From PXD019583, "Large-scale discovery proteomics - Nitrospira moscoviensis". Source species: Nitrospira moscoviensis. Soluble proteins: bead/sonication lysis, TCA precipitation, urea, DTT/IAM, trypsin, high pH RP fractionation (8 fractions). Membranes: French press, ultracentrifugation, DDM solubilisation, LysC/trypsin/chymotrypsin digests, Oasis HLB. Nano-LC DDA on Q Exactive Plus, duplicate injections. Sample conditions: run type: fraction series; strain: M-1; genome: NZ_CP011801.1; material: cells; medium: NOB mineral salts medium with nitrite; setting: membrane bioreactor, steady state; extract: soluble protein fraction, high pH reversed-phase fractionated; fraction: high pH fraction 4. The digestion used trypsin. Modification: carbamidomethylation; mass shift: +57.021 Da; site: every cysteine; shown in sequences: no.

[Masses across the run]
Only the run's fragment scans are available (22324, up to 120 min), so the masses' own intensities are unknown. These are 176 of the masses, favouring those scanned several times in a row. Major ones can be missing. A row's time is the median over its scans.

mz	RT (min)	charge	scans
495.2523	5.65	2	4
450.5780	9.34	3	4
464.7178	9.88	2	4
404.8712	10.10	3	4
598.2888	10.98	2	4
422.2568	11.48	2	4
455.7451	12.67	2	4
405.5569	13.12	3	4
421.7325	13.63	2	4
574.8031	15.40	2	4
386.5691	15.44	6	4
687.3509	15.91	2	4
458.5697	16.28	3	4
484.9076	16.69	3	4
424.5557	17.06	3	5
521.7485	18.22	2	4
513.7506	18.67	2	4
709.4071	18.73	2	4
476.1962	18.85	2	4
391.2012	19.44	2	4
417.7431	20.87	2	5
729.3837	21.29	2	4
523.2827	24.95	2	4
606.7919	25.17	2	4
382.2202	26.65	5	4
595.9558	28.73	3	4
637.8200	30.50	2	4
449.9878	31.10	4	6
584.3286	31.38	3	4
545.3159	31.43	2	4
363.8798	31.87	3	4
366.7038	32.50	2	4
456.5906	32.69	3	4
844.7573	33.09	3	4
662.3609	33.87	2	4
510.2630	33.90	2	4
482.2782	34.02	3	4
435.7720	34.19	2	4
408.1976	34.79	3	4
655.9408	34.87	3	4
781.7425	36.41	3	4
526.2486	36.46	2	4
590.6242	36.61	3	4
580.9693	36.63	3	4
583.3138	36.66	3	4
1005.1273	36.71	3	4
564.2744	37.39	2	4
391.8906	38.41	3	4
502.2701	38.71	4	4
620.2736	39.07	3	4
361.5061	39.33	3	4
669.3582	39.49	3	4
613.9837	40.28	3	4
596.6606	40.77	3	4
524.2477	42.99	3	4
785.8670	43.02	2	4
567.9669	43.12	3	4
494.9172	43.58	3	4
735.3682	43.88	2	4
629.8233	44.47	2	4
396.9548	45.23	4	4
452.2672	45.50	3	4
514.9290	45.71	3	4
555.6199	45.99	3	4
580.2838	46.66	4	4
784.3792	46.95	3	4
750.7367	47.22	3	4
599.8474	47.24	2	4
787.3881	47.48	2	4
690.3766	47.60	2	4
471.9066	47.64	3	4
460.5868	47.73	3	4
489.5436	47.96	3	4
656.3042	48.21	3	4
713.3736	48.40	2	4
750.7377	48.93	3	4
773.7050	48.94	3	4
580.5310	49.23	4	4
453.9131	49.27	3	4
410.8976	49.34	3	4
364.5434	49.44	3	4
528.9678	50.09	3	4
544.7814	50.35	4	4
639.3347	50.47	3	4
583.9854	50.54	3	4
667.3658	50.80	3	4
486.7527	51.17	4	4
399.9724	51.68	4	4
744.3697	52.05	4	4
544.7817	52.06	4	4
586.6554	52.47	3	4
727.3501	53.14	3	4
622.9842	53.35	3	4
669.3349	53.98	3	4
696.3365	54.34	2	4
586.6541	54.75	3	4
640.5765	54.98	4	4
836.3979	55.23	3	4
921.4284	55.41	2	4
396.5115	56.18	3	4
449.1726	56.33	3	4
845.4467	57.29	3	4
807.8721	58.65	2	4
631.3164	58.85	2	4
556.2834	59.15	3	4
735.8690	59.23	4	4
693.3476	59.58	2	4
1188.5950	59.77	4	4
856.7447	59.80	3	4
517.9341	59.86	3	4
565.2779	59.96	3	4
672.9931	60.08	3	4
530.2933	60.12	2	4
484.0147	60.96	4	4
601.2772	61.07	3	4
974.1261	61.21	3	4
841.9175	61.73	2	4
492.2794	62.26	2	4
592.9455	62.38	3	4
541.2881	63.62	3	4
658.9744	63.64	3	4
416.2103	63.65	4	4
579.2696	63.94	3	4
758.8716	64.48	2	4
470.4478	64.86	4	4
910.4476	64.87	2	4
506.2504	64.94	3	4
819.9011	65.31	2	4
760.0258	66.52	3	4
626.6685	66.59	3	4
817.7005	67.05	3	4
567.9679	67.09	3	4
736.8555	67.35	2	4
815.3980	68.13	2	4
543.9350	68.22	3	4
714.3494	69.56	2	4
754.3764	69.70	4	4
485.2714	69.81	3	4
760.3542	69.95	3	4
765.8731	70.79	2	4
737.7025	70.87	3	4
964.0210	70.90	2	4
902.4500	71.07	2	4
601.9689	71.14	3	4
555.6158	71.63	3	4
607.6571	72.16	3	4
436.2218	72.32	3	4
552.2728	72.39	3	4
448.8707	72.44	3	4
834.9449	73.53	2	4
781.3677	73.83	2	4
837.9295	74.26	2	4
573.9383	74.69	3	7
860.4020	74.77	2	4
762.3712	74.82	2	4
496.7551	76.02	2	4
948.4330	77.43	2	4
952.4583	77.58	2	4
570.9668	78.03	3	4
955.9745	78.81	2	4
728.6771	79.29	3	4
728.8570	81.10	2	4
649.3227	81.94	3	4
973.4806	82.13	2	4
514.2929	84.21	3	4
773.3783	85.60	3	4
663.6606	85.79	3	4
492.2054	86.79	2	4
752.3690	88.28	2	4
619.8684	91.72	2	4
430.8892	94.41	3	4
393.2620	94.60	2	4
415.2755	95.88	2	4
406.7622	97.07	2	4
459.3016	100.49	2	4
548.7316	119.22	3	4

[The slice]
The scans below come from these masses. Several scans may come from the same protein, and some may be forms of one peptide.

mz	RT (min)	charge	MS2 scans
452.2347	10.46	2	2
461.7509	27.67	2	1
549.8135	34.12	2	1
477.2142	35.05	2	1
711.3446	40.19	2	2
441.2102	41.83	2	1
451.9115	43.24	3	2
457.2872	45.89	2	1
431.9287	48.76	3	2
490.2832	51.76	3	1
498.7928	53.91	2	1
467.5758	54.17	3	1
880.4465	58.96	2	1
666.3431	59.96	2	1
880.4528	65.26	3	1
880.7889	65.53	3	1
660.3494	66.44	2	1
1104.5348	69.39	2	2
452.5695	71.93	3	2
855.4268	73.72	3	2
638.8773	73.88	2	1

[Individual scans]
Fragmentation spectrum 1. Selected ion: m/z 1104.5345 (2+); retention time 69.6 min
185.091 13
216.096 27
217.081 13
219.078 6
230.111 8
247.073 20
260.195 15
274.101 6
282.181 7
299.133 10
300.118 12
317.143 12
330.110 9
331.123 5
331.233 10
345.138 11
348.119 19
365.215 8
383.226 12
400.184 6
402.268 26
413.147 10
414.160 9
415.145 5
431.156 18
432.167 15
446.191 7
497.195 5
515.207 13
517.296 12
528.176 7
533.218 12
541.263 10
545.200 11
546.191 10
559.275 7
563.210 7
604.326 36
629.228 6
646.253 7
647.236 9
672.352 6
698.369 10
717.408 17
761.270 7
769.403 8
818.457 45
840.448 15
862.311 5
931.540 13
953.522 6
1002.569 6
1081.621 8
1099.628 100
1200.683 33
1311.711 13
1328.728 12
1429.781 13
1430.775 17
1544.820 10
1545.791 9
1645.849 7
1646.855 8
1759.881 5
Assigned peaks: 260.195 = y2 +LK; 331.233 = y3 +A; 402.268 = y4 +A; 517.296 = y5 +D; 604.326 = y6 +S; 717.408 = y7 +L; 818.457 = y8 +T; 931.540 = y9 +I; 1002.569 = y10 +A; 1099.628 = y11 +P; 1200.683 = y12 +T; 1328.728 = y13 +Q; 1429.781 = y14 +T; 1544.820 = y15 +D; 1645.849 = y16 +T; 1759.881 = y17 +N; 247.073 = b2 +MD; 348.119 = b3 +T; 563.210 = b5 +TN; 1081.621 = y11-H2O; 1311.711 = y13-NH3; 330.110 = b3-H2O; 431.156 = b4-H2O; 545.200 = b5-H2O; 546.191 = b5-NH3; 646.253 = b6-H2O; 647.236 = b6-NH3; 761.270 = b7-H2O; 862.311 = b8-H2O; 219.078 = a2; 216.096 = internal TN; 217.081 = internal DT; 230.111 = internal TQ; 274.101 = internal SDA; 282.181 = internal PAI; 299.133 = internal TTN-H2O; 317.143 = internal TTN; 331.123 = internal NTD; 345.138 = internal DTQ; 383.226 = internal TPAI; 432.167 = internal DTTN; 1430.775 = y14 M+1; 1646.855 = y16 M+1
Candidate: MDTTNTDTQTPAITLSDAALK (99%)
Source protein: FeS cluster assembly protein (iscA, A0A0K2GJ83)

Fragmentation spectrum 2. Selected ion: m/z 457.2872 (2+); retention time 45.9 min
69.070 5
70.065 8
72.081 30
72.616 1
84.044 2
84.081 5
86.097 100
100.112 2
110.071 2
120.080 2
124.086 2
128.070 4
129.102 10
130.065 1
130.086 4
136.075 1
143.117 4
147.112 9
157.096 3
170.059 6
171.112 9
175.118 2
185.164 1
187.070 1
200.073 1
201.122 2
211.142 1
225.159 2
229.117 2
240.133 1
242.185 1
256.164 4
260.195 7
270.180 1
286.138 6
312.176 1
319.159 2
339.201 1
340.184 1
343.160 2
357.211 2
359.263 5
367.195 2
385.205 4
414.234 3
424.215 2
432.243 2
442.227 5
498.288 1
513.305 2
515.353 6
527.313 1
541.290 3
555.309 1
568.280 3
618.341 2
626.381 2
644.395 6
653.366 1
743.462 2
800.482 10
Assigned peaks: 147.112 = y1 +K; 260.195 = y2 +I; 359.263 = y3 +V; 515.353 = y5 +GV; 644.395 = y6 +E; 743.462 = y7 +V; 800.482 = y8 +G; 171.112 = b2 +IG; 270.180 = b3 +V; 555.309 = b6 +EGV; 129.102 = y1-H2O; 130.086 = y1-NH3; 626.381 = y6-H2O; 143.117 = a2; 242.185 = a3; 527.313 = a6; 157.096 = internal GV; 201.122 = internal VE-CO; 229.117 = internal VE; 256.164 = internal GVV; 286.138 = internal GVE; 343.160 = internal GVEG; 385.205 = internal VEGV; 72.081 = imm(V); 84.044 = imm(E-H2O); 84.081 = imm(K-NH3); 86.097 = imm(L/I)
Candidate: IGVEGVVIK (99%)
Source protein: Putative Peptidase S49, signal peptide peptidase SppA (NITMOv2_0360, A0A0K2G741)
Looks chimeric with: DARPQIASVLGDK (3+), giving 187.070 = b2; 319.159 = y3; 432.243 = y4; 568.280 = b5; 618.341 = y6

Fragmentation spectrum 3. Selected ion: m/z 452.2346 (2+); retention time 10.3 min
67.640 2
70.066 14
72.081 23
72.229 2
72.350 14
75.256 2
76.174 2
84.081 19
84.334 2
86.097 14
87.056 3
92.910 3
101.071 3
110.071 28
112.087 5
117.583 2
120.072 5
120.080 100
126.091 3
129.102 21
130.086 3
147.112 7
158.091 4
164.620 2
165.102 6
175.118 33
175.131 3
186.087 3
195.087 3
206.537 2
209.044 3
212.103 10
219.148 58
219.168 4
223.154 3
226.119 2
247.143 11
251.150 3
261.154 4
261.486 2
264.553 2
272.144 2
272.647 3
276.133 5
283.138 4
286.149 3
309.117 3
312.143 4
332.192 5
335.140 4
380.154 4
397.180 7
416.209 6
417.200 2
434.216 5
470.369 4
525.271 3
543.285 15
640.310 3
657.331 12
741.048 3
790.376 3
Assigned peaks: 147.112 = y1 +K; 261.154 = y2 +N; 332.192 = y3 +A; 543.285 = y5 +PN; 272.144 = y5^2; 657.331 = y6 +N; 247.143 = b2 +FV; 129.102 = y1-H2O; 130.086 = y1-NH3; 219.148 = a2; 158.091 = internal NA-CO; 186.087 = internal NA; 212.103 = internal NP; 283.138 = internal PNA; 397.180 = internal NPNA; 70.066 = imm(P); 72.081 = imm(V); 84.081 = imm(K-NH3); 87.056 = imm(N); 120.080 = imm(F)
Candidate: FVNPNANK (99%)
Source protein: FeS cluster assembly protein (iscA, A0A0K2GJ83)

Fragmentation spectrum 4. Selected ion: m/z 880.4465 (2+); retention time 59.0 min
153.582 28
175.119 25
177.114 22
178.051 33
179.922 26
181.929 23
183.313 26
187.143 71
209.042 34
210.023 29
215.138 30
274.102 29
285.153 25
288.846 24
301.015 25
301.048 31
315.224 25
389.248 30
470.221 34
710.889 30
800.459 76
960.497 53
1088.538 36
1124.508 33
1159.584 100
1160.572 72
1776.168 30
Assigned peaks: 175.119 = y1 +R; 389.248 = y3 +LT; 800.459 = y7; 960.497 = y8 +C; 1088.538 = y9 +Q; 1159.584 = y10 +A; 215.138 = b2 +TI; 470.221 = b5-H2O; 187.143 = a2; 274.102 = internal TDG
Candidate: TITDGIAQCPNTVLTR (90%)
Source protein: Sigma-54 factor interaction domain-containing protein (NITMOv2_4242, A0A0K2GI49)

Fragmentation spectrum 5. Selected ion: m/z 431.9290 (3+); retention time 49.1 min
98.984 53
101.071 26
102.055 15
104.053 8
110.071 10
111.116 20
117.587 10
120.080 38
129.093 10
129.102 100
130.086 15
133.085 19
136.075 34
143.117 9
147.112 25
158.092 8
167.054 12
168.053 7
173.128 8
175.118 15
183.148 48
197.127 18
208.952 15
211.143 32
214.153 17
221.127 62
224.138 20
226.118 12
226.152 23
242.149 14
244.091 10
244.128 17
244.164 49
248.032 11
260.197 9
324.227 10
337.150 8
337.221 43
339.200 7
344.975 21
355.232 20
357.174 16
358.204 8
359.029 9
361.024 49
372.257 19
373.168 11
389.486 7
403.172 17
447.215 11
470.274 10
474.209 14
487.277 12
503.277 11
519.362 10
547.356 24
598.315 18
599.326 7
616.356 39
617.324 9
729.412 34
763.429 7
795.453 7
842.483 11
Assigned peaks: 147.112 = y1 +K; 244.164 = y2 +P; 372.257 = y3 +K; 487.277 = y4 +D; 729.412 = y6 +IE; 842.483 = y7 +L; 470.274 = y8^2 +P; 242.149 = b2 +QL; 355.232 = b3 +L; 129.102 = y1-H2O; 130.086 = y1-NH3; 226.152 = y2-H2O; 598.315 = y5-H2O; 224.138 = b2-H2O; 337.221 = b3-H2O; 547.356 = b5-H2O; 101.071 = a1; 214.153 = a2; 324.227 = internal LLP; 373.168 = internal EDK; 102.055 = imm(E)
Candidate: QLLPLIEDKPK (99%)
Source protein: Phosphoenolpyruvate mutase (pepM, A0A0K2G853)

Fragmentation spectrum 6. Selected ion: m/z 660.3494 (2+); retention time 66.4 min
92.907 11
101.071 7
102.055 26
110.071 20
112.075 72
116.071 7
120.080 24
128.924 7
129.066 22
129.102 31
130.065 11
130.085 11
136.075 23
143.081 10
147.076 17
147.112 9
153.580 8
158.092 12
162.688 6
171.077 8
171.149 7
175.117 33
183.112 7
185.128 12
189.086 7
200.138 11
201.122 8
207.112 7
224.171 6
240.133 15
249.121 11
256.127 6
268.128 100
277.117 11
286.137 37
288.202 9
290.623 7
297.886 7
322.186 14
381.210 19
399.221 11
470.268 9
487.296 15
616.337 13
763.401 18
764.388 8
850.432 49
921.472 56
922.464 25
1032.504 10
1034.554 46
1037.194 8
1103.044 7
Assigned peaks: 175.117 = y1 +R; 288.202 = y2 +L; 487.296 = y4 +QA; 616.337 = y5 +E; 763.401 = y6 +F; 850.432 = y7 +S; 921.472 = y8 +A; 1034.554 = y9 +L; 286.137 = b2 +EK[Formyl]; 399.221 = b3 +L; 158.092 = y1-NH3; 470.268 = y4-NH3; 268.128 = b2-H2O; 381.210 = b3-H2O; 102.055 = a1; 185.128 = internal LA; 249.121 = internal FE-CO; 277.117 = internal FE; 101.071 = imm(Q); 120.080 = imm(F)
Candidate: EK[Formyl]LASFEQALR (80%) / [Formyl]-EKLASFEQALR (10%)
Source protein: Pyruvoyl-dependent arginine decarboxylase AaxB (pdaD, A0A0K2GIA2)

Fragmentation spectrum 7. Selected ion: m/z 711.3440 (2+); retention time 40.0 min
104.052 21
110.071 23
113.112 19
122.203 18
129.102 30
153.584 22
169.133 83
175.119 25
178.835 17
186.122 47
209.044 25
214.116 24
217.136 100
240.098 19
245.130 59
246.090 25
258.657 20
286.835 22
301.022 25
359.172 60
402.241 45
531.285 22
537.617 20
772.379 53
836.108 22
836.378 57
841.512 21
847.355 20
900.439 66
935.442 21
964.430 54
Assigned peaks: 175.119 = y1 +R; 402.241 = y4 +GGL; 531.285 = y5 +E; 836.378 = y8 +GM[Oxidation]T; 964.430 = y9 +Q; 245.130 = b2 +LM; 359.172 = b3 +N; 217.136 = a2; 104.052 = imm(M)
Candidate: LMNVQGM[Oxidation]TEGGLR (99%)
Source protein: FeS cluster assembly protein (iscA, A0A0K2GJ83)

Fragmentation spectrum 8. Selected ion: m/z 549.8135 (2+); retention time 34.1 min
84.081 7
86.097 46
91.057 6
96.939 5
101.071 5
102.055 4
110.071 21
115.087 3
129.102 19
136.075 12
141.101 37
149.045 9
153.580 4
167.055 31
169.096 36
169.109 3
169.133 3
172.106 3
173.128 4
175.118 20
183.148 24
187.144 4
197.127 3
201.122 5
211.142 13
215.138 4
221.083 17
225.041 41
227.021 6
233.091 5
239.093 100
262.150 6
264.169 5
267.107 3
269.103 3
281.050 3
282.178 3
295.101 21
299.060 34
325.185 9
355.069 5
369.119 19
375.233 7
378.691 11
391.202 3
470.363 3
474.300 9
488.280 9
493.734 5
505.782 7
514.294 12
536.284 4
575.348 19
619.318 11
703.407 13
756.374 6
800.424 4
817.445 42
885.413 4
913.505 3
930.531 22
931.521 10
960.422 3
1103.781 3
Assigned peaks: 175.118 = y1 +R; 262.150 = y2 +S; 375.233 = y3 +L; 474.300 = y4 +V; 575.348 = y5 +T; 703.407 = y6 +Q; 817.445 = y7 +N; 930.531 = y8 +L; 514.294 = y9^2 +P; 169.096 = b2 +AP; 282.178 = b3 +L; 800.424 = y7-NH3; 913.505 = y8-NH3; 505.782 = y9-NH3^2; 264.169 = b3-H2O; 141.101 = a2; 325.185 = internal PLN; 86.097 = imm(L/I); 101.071 = imm(Q)
Candidate: APLNQTVLSR (99%)
Source protein: asparagine synthase (glutamine-hydrolyzing) (NITMOv2_3492, A0A0K2GGA1)

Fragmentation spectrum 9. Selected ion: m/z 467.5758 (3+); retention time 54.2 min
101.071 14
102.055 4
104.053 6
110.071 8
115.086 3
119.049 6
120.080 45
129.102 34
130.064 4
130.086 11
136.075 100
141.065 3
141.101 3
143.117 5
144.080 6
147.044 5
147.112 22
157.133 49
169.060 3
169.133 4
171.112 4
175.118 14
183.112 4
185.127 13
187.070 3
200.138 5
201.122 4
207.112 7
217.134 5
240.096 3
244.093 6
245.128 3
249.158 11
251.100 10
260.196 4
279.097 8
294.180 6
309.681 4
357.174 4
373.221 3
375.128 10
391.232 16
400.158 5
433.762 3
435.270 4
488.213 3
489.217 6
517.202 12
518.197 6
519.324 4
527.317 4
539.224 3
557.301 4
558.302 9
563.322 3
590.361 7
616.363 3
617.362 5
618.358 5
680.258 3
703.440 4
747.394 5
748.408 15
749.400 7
Assigned peaks: 147.112 = y1 +K; 294.180 = y2 +F; 391.232 = y3 +P; 519.324 = y4 +K; 590.361 = y5 +A; 703.440 = y6 +L; 433.762 = y7^2 +Y; 129.102 = y1-H2O; 130.086 = y1-NH3; 373.221 = y3-H2O; 169.060 = b2-NH3; 240.096 = b3-NH3; 517.202 = b5-H2O; 680.258 = b6-H2O; 101.071 = a1; 157.133 = internal LA-CO; 185.127 = internal LA; 200.138 = internal AK; 217.134 = internal PF-CO; 245.128 = internal PF; 251.100 = internal YD-CO; 279.097 = internal YD; 120.080 = imm(F); 136.075 = imm(Y)
Candidate: QGAYDYLAKPFK (99%)
Source protein: Acetoacetate metabolism regulatory protein AtoC (atoC, A0A0K2G9H9)

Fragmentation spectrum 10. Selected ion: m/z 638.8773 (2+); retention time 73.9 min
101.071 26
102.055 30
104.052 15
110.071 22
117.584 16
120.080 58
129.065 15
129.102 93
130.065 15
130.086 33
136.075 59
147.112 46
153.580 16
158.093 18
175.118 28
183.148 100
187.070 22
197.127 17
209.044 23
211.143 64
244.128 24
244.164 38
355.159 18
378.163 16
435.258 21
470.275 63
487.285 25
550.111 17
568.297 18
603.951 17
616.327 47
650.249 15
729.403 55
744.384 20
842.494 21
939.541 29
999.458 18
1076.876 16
Against scan 5, the neutral mass is about 17.03 Da lighter. Shared peaks include scan 5's y1, y2, y4, y7 and y8^2.
Assigned peaks: 147.112 = y1 +K; 244.164 = y2 +P; 487.285 = y4 +DK; 616.327 = y5 +E; 842.494 = y7 +LI; 939.541 = y8 +P; 470.275 = y8^2; 435.258 = b4; 129.102 = y1-H2O; 130.086 = y1-NH3; 197.127 = a2; 568.297 = internal PLIED; 101.071 = imm(Q); 102.055 = imm(E)
Candidate: [Gln->pyro-Glu]-QLLPLIEDKPK (99%)
Source protein: Phosphoenolpyruvate mutase (pepM, A0A0K2G853)

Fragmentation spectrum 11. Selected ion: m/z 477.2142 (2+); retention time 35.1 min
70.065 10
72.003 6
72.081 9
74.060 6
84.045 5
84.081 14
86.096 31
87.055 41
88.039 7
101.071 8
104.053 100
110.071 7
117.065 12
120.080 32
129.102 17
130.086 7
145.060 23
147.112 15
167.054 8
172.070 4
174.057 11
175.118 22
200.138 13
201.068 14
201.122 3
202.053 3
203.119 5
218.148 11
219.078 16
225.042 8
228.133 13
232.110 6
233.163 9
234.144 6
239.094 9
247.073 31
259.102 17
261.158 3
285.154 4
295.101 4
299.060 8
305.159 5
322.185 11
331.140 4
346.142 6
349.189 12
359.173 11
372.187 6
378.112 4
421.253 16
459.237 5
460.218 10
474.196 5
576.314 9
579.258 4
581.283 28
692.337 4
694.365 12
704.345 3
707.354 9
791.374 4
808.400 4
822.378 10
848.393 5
Assigned peaks: 147.112 = y1 +K; 218.148 = y2 +A; 349.189 = y3 +M; 576.314 = y5 +VQ; 707.354 = y6 +M; 822.378 = y7 +D; 247.073 = b2 +MD; 378.112 = b3 +M; 129.102 = y1-H2O; 130.086 = y1-NH3; 200.138 = y2-H2O; 201.122 = y2-NH3; 459.237 = y4-H2O; 460.218 = y4-NH3; 219.078 = a2; 331.140 = internal QMA; 346.142 = internal DMV; 359.173 = internal MVQ; 474.196 = internal DMVQ; 72.081 = imm(V); 84.045 = imm(Q-NH3); 84.081 = imm(K-NH3); 88.039 = imm(D); 101.071 = imm(Q); 104.053 = imm(M)
Candidate: MDMVQMAK (99%)
Source protein: 2-oxoacid:ferredoxin oxidoreductase, beta subunit (forB, A0A0K2G8D4)
Looks chimeric with: SGNLCVFR (2+), giving 145.060 = b2; 175.118 = y1; 259.102 = b3; 322.185 = y2; 372.187 = b4; 421.253 = y3; 581.283 = y4; 694.365 = y5

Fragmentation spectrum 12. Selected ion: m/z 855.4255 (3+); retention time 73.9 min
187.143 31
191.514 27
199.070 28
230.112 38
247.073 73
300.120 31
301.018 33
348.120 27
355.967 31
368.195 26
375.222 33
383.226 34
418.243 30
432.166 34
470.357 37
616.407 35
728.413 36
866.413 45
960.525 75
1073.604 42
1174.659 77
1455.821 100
Relative to scan 1, the neutral mass is about 356.20 Da heavier. The peaks in common include scan 1's b2 and b3. Moved by the same mass: that scan's y2 to 616.407 (y5 here), y6 to 960.525 (y9 here), y7 to 1073.604 (y10 here), y8 to 1174.659 (y11 here), y11 to 1455.821 (y14 here).
Assigned peaks: 375.222 = y3 +EVK; 616.407 = y5 +LK; 960.525 = y9; 1073.604 = y10 +L; 1174.659 = y11 +T; 1455.821 = y14 +PAI; 728.413 = y14^2; 247.073 = b2 +MD; 348.120 = b3 +T; 230.112 = internal TQ; 383.226 = internal TPAI; 432.166 = internal DTTN
Candidate: MDTTNTDTQTPAITLSDAALKEVK (90%)
Source protein: FeS cluster assembly protein (iscA, A0A0K2GJ83)

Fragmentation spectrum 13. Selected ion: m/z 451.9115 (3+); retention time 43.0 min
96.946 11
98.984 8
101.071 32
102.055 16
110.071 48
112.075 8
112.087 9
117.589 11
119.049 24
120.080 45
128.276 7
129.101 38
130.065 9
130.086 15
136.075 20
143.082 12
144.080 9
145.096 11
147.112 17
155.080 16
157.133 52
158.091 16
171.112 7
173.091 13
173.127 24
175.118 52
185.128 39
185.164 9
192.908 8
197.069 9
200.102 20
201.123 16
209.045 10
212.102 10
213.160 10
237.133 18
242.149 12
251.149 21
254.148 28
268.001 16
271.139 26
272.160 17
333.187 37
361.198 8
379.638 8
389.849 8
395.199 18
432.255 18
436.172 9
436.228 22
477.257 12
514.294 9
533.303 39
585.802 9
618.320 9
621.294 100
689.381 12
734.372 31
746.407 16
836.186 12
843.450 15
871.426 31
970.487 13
Assigned peaks: 175.118 = y1 +R; 395.199 = y3 +GY; 621.294 = y5 +PE; 734.372 = y6 +L; 871.426 = y7 +H; 436.228 = y7^2; 970.487 = y8 +V; 185.128 = b2 +LA; 158.091 = y1-NH3; 157.133 = a2; 271.139 = internal AAQ; 101.071 = imm(Q); 102.055 = imm(E); 110.071 = imm(H); 112.087 = imm(R-NH3); 136.075 = imm(Y)
Candidate: LAAQVHLPEGYR (99%)
Source protein: Cation efflux system protein CzcA (czcA, A0A0K2GHG2)
Looks chimeric with: ATVLQPGGVTVSAR (3+), giving 173.091 = b2; 272.160 = b3; 333.187 = y3; 432.255 = y4; 533.303 = y5; 746.407 = y8

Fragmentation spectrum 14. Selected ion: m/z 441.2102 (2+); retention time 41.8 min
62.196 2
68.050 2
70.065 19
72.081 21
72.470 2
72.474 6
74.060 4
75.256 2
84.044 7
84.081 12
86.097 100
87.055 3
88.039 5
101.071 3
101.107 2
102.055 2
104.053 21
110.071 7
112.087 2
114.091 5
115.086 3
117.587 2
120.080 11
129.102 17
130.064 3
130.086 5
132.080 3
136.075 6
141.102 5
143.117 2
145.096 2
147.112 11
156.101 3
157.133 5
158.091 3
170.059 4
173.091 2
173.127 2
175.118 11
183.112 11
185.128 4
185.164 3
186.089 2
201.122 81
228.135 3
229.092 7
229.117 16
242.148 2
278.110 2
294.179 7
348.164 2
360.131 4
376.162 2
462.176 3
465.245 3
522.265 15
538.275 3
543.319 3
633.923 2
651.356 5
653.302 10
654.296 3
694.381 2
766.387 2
Assigned peaks: 147.112 = y1 +K; 294.179 = y2 +F; 465.245 = y4 +GN; 522.265 = y5 +G; 653.302 = y6 +M; 766.387 = y7 +L; 229.117 = b2 +DL; 129.102 = y1-H2O; 130.086 = y1-NH3; 88.039 = a1; 201.122 = a2; 229.092 = internal GGN; 360.131 = internal MGGN; 376.162 = internal GGNF; 84.081 = imm(K-NH3); 86.097 = imm(L/I); 87.055 = imm(N); 101.107 = imm(K); 104.053 = imm(M); 120.080 = imm(F)
Candidate: DLMGGNFK (99%)
Source protein: FeS cluster assembly protein (iscA, A0A0K2GJ83)

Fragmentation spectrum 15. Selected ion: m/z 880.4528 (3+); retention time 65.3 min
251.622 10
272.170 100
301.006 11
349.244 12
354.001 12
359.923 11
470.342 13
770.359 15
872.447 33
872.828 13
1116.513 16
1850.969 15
Assigned peaks: 272.170 = y2 +PR; 872.447 = y8; 1116.513 = y10 +DE
Candidate: KPAAESTSPQSLVLLDEPVTSTDPR with an M+1 precursor (60%)
Source protein: Endonuclease MutS2 (mutS, A0A0K2GA17), if the peptide is right

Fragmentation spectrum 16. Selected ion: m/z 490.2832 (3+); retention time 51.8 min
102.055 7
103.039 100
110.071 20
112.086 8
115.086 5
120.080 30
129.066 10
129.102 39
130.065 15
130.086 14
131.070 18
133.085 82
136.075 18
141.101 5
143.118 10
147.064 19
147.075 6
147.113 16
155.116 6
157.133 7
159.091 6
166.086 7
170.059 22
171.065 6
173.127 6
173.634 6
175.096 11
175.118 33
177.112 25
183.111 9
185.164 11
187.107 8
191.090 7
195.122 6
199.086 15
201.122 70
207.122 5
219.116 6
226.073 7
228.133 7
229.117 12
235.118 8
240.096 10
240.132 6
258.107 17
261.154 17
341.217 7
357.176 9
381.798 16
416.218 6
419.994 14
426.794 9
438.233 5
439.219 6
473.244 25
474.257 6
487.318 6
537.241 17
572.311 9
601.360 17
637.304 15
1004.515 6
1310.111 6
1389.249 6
Assigned peaks: -
Candidate: no peptide assigned

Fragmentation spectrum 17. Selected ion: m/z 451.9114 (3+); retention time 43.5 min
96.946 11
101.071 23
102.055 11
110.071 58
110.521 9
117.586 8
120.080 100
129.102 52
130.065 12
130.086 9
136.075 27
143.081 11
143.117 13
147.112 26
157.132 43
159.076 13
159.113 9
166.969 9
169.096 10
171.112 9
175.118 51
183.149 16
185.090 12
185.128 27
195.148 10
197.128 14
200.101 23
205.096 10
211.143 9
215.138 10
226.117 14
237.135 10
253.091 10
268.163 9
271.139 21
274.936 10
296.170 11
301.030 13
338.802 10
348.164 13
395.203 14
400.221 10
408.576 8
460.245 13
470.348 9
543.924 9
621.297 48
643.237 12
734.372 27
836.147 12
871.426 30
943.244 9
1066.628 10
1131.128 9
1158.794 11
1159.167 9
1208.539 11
The same precursor as scan 13 and at about the same time. The peaks in common include scan 13's b2, y1, y3, y5, y6 and y7.
Assigned peaks: 175.118 = y1 +R; 395.203 = y3 +GY; 621.297 = y5 +PE; 734.372 = y6 +L; 871.426 = y7 +H; 185.128 = b2 +LA; 157.132 = a2; 271.139 = internal AAQ; 101.071 = imm(Q); 102.055 = imm(E); 110.071 = imm(H); 136.075 = imm(Y)
Candidate: LAAQVHLPEGYR (99%)
Source protein: Cation efflux system protein CzcA (czcA, A0A0K2GHG2)

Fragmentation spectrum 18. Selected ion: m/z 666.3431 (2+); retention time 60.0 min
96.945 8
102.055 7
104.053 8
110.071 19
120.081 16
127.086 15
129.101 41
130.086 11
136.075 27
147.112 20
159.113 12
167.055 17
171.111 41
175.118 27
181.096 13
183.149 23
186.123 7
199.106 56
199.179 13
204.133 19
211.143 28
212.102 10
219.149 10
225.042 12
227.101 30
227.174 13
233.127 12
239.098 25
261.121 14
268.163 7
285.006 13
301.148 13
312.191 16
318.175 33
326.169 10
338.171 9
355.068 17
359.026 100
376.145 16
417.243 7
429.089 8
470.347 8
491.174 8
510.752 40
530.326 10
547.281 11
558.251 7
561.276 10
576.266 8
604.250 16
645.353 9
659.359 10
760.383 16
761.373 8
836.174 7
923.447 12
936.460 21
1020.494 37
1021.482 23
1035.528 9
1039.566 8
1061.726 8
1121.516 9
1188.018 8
Assigned peaks: 147.112 = y1 +K; 204.133 = y2 +G; 318.175 = y3 +N; 417.243 = y4 +V; 530.326 = y5 +L; 645.353 = y6 +D; 760.383 = y7 +D; 923.447 = y8 +Y; 1020.494 = y9 +P; 510.752 = y9^2; 561.276 = y10^2 +T; 211.143 = b2 +IP; 312.191 = b3 +T; 129.101 = y1-H2O; 130.086 = y1-NH3; 186.123 = y2-H2O; 301.148 = y3-NH3; 183.149 = a2; 491.174 = internal PYDD; 136.075 = imm(Y)
Candidate: IPTPYDDLVNGK (99%)
Source protein: Uncharacterized protein (NITMOv2_3415, A0A0K2GGR2)

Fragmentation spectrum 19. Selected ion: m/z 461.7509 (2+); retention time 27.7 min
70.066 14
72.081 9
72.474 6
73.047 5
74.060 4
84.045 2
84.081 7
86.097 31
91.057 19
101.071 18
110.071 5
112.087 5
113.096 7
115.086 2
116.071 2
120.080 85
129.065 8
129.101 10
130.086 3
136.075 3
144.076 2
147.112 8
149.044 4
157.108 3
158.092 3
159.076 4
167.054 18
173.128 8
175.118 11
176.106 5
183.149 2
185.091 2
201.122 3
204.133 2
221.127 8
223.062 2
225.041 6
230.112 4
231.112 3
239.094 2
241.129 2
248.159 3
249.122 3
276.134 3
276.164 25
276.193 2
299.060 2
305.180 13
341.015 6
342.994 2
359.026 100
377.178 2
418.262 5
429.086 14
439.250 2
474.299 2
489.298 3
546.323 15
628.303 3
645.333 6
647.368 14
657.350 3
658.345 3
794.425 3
Assigned peaks: 147.112 = y1 +K; 248.159 = y2 +T; 305.180 = y3 +G; 418.262 = y4 +I; 489.298 = y5 +A; 546.323 = y6 +G; 647.368 = y7 +T; 794.425 = y8 +F; 129.065 = b2 +GA; 276.134 = b3 +F; 377.178 = b4 +T; 129.101 = y1-H2O; 130.086 = y1-NH3; 101.071 = a2; 230.112 = internal TGA; 74.060 = imm(T); 84.081 = imm(K-NH3); 86.097 = imm(L/I); 120.080 = imm(F)
Candidate: GAFTGAIGTK (99%)
Source protein: Acetoacetate metabolism regulatory protein AtoC (atoC, A0A0K2G9H9)

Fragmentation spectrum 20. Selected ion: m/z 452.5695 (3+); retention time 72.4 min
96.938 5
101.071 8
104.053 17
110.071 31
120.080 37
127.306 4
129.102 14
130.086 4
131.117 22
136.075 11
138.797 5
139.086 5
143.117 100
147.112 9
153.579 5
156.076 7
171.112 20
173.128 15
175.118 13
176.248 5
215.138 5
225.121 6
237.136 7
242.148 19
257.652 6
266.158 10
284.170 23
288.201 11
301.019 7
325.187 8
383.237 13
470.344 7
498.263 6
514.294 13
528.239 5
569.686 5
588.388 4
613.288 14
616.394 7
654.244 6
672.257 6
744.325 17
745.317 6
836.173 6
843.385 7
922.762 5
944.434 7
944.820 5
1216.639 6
Assigned peaks: 147.112 = y1 +K; 284.170 = y2 +H; 383.237 = y3 +V; 498.263 = y4 +D; 613.288 = y5 +D; 744.325 = y6 +M; 944.434 = y8 +TV; 171.112 = b2 +GL; 129.102 = y1-H2O; 130.086 = y1-NH3; 266.158 = y2-H2O; 528.239 = y9-NH3^2; 143.117 = a2; 242.148 = internal LQ; 101.071 = imm(Q); 104.053 = imm(M); 110.071 = imm(H)
Candidate: GLLQTVMDDVHK (99%)
Source protein: Putative Peptidase S49, signal peptide peptidase SppA (NITMOv2_0360, A0A0K2G741)

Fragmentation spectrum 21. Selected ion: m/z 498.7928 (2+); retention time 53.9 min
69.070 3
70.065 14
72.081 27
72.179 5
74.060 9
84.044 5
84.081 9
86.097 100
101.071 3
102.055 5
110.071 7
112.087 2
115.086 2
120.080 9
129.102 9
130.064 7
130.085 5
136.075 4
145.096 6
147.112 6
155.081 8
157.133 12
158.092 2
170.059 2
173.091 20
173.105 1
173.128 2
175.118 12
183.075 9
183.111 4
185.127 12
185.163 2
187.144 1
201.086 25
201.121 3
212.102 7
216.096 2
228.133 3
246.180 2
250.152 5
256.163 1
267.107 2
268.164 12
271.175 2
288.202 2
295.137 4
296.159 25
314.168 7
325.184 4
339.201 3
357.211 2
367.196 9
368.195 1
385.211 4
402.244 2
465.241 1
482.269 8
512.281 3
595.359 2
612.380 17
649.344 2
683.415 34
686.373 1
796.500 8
Assigned peaks: 175.118 = y1 +R; 288.202 = y2 +I; 402.244 = y3 +N; 250.152 = y4^2 +P; 612.380 = y5 +L; 683.415 = y6 +A; 796.500 = y7 +I; 201.086 = b2 +EA; 314.168 = b3 +I; 158.092 = y1-NH3; 271.175 = y2-NH3; 482.269 = y4-NH3; 595.359 = y5-NH3; 183.075 = b2-H2O; 296.159 = b3-H2O; 367.196 = b4-H2O; 102.055 = a1; 173.091 = a2; 157.133 = internal AI-CO; 185.127 = internal AI; 212.102 = internal PN; 228.133 = internal NI; 256.163 = internal AIA; 325.184 = internal LPN; 70.065 = imm(P); 84.044 = imm(E-H2O); 86.097 = imm(L/I); 112.087 = imm(R-NH3)
Candidate: EAIALPNIR (99%)
Source protein: Phosphoenolpyruvate mutase (pepM, A0A0K2G853)

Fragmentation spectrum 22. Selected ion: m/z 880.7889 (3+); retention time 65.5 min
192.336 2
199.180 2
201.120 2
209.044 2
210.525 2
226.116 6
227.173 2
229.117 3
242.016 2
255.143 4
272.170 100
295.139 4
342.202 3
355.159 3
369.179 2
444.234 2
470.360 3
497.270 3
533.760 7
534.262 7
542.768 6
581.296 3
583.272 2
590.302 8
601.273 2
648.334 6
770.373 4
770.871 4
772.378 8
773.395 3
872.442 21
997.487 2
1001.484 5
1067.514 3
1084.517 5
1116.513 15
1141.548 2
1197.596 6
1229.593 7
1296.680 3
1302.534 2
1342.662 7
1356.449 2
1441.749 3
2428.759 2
Assigned peaks: 272.170 = y2 +PR; 872.442 = y8; 1001.484 = y9 +E; 1116.513 = y10 +D; 1229.593 = y11 +L; 1342.662 = y12 +L; 1441.749 = y13 +V; 497.270 = b5; 772.378 = b8 +STS; 997.487 = b10 +PQ; 1084.517 = b11 +S; 542.768 = b11^2; 1197.596 = b12 +L; 1296.680 = b13 +V; 255.143 = y2-NH3; 369.179 = y3-H2O; 533.760 = b11-H2O^2; 590.302 = b12-H2O^2; 199.180 = internal LL-CO; 201.120 = internal SL; 226.116 = internal PQ; 227.173 = internal LL; 229.117 = internal LD; 342.202 = internal LLD; 534.262 = b11-H2O^2 M+1
Candidate: KPAAESTSPQSLVLLDEPVTSTDPR with an M+2 precursor (90%)
Source protein: Endonuclease MutS2 (mutS, A0A0K2GA17)

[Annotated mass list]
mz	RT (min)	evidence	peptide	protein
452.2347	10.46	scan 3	FVNPNANK	iscA
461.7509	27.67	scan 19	GAFTGAIGTK	atoC
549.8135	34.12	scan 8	APLNQTVLSR	asparagine synthase (glutamine-hydrolyzing) (A0A0K2GGA1)
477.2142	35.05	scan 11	MDMVQMAK	forB
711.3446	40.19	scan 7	LMNVQGM[Oxidation]TEGGLR	iscA
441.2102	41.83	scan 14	DLMGGNFK	iscA
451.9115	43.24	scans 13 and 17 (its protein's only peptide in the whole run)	LAAQVHLPEGYR	czcA (rests on one peptide)
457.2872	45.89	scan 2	IGVEGVVIK	Putative Peptidase S49, signal peptide peptidase SppA (A0A0K2G741)
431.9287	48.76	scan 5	QLLPLIEDKPK	pepM
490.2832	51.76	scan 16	not assigned	-
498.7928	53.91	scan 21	EAIALPNIR	pepM
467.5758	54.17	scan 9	QGAYDYLAKPFK	atoC
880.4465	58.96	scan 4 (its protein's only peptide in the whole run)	TITDGIAQCPNTVLTR	Sigma-54 factor interaction domain-containing protein (A0A0K2GI49) (rests on one peptide)
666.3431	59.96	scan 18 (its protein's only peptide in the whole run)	IPTPYDDLVNGK	Uncharacterized protein (A0A0K2GGR2) (rests on one peptide)
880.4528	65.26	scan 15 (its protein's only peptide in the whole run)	KPAAESTSPQSLVLLDEPVTSTDPR with an M+1 precursor (uncertain)	mutS, if the peptide is right (rests on one peptide)
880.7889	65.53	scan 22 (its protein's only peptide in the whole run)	KPAAESTSPQSLVLLDEPVTSTDPR with an M+2 precursor	mutS (rests on one peptide)
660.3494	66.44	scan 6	EK[Formyl]LASFEQALR (site uncertain)	pdaD
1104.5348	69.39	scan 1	MDTTNTDTQTPAITLSDAALK	iscA
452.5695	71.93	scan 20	GLLQTVMDDVHK	Putative Peptidase S49, signal peptide peptidase SppA (A0A0K2G741)
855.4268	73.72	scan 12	MDTTNTDTQTPAITLSDAALKEVK	iscA
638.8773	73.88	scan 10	[Gln->pyro-Glu]-QLLPLIEDKPK	pepM

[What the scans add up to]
- Scans 1, 3, 7, 12 and 14: 5 peptides of FeS cluster assembly protein (iscA, A0A0K2GJ83). These scans cover residues 1-24, 26-38 and 93-108 of its 118 residues.
- Scans 2 and 20: 2 peptides of Putative Peptidase S49, signal peptide peptidase SppA (NITMOv2_0360, A0A0K2G741). These scans cover residues 161-169 and 189-200 of its 300 residues.
- Scans 5, 10 and 21: 2 peptides of Phosphoenolpyruvate mutase (pepM, A0A0K2G853). These scans cover residues 308-318 and 353-361 of its 559 residues.
- Scans 9 and 19: 2 peptides of Acetoacetate metabolism regulatory protein AtoC (atoC, A0A0K2G9H9). These scans cover residues 96-107 and 219-228 of its 467 residues.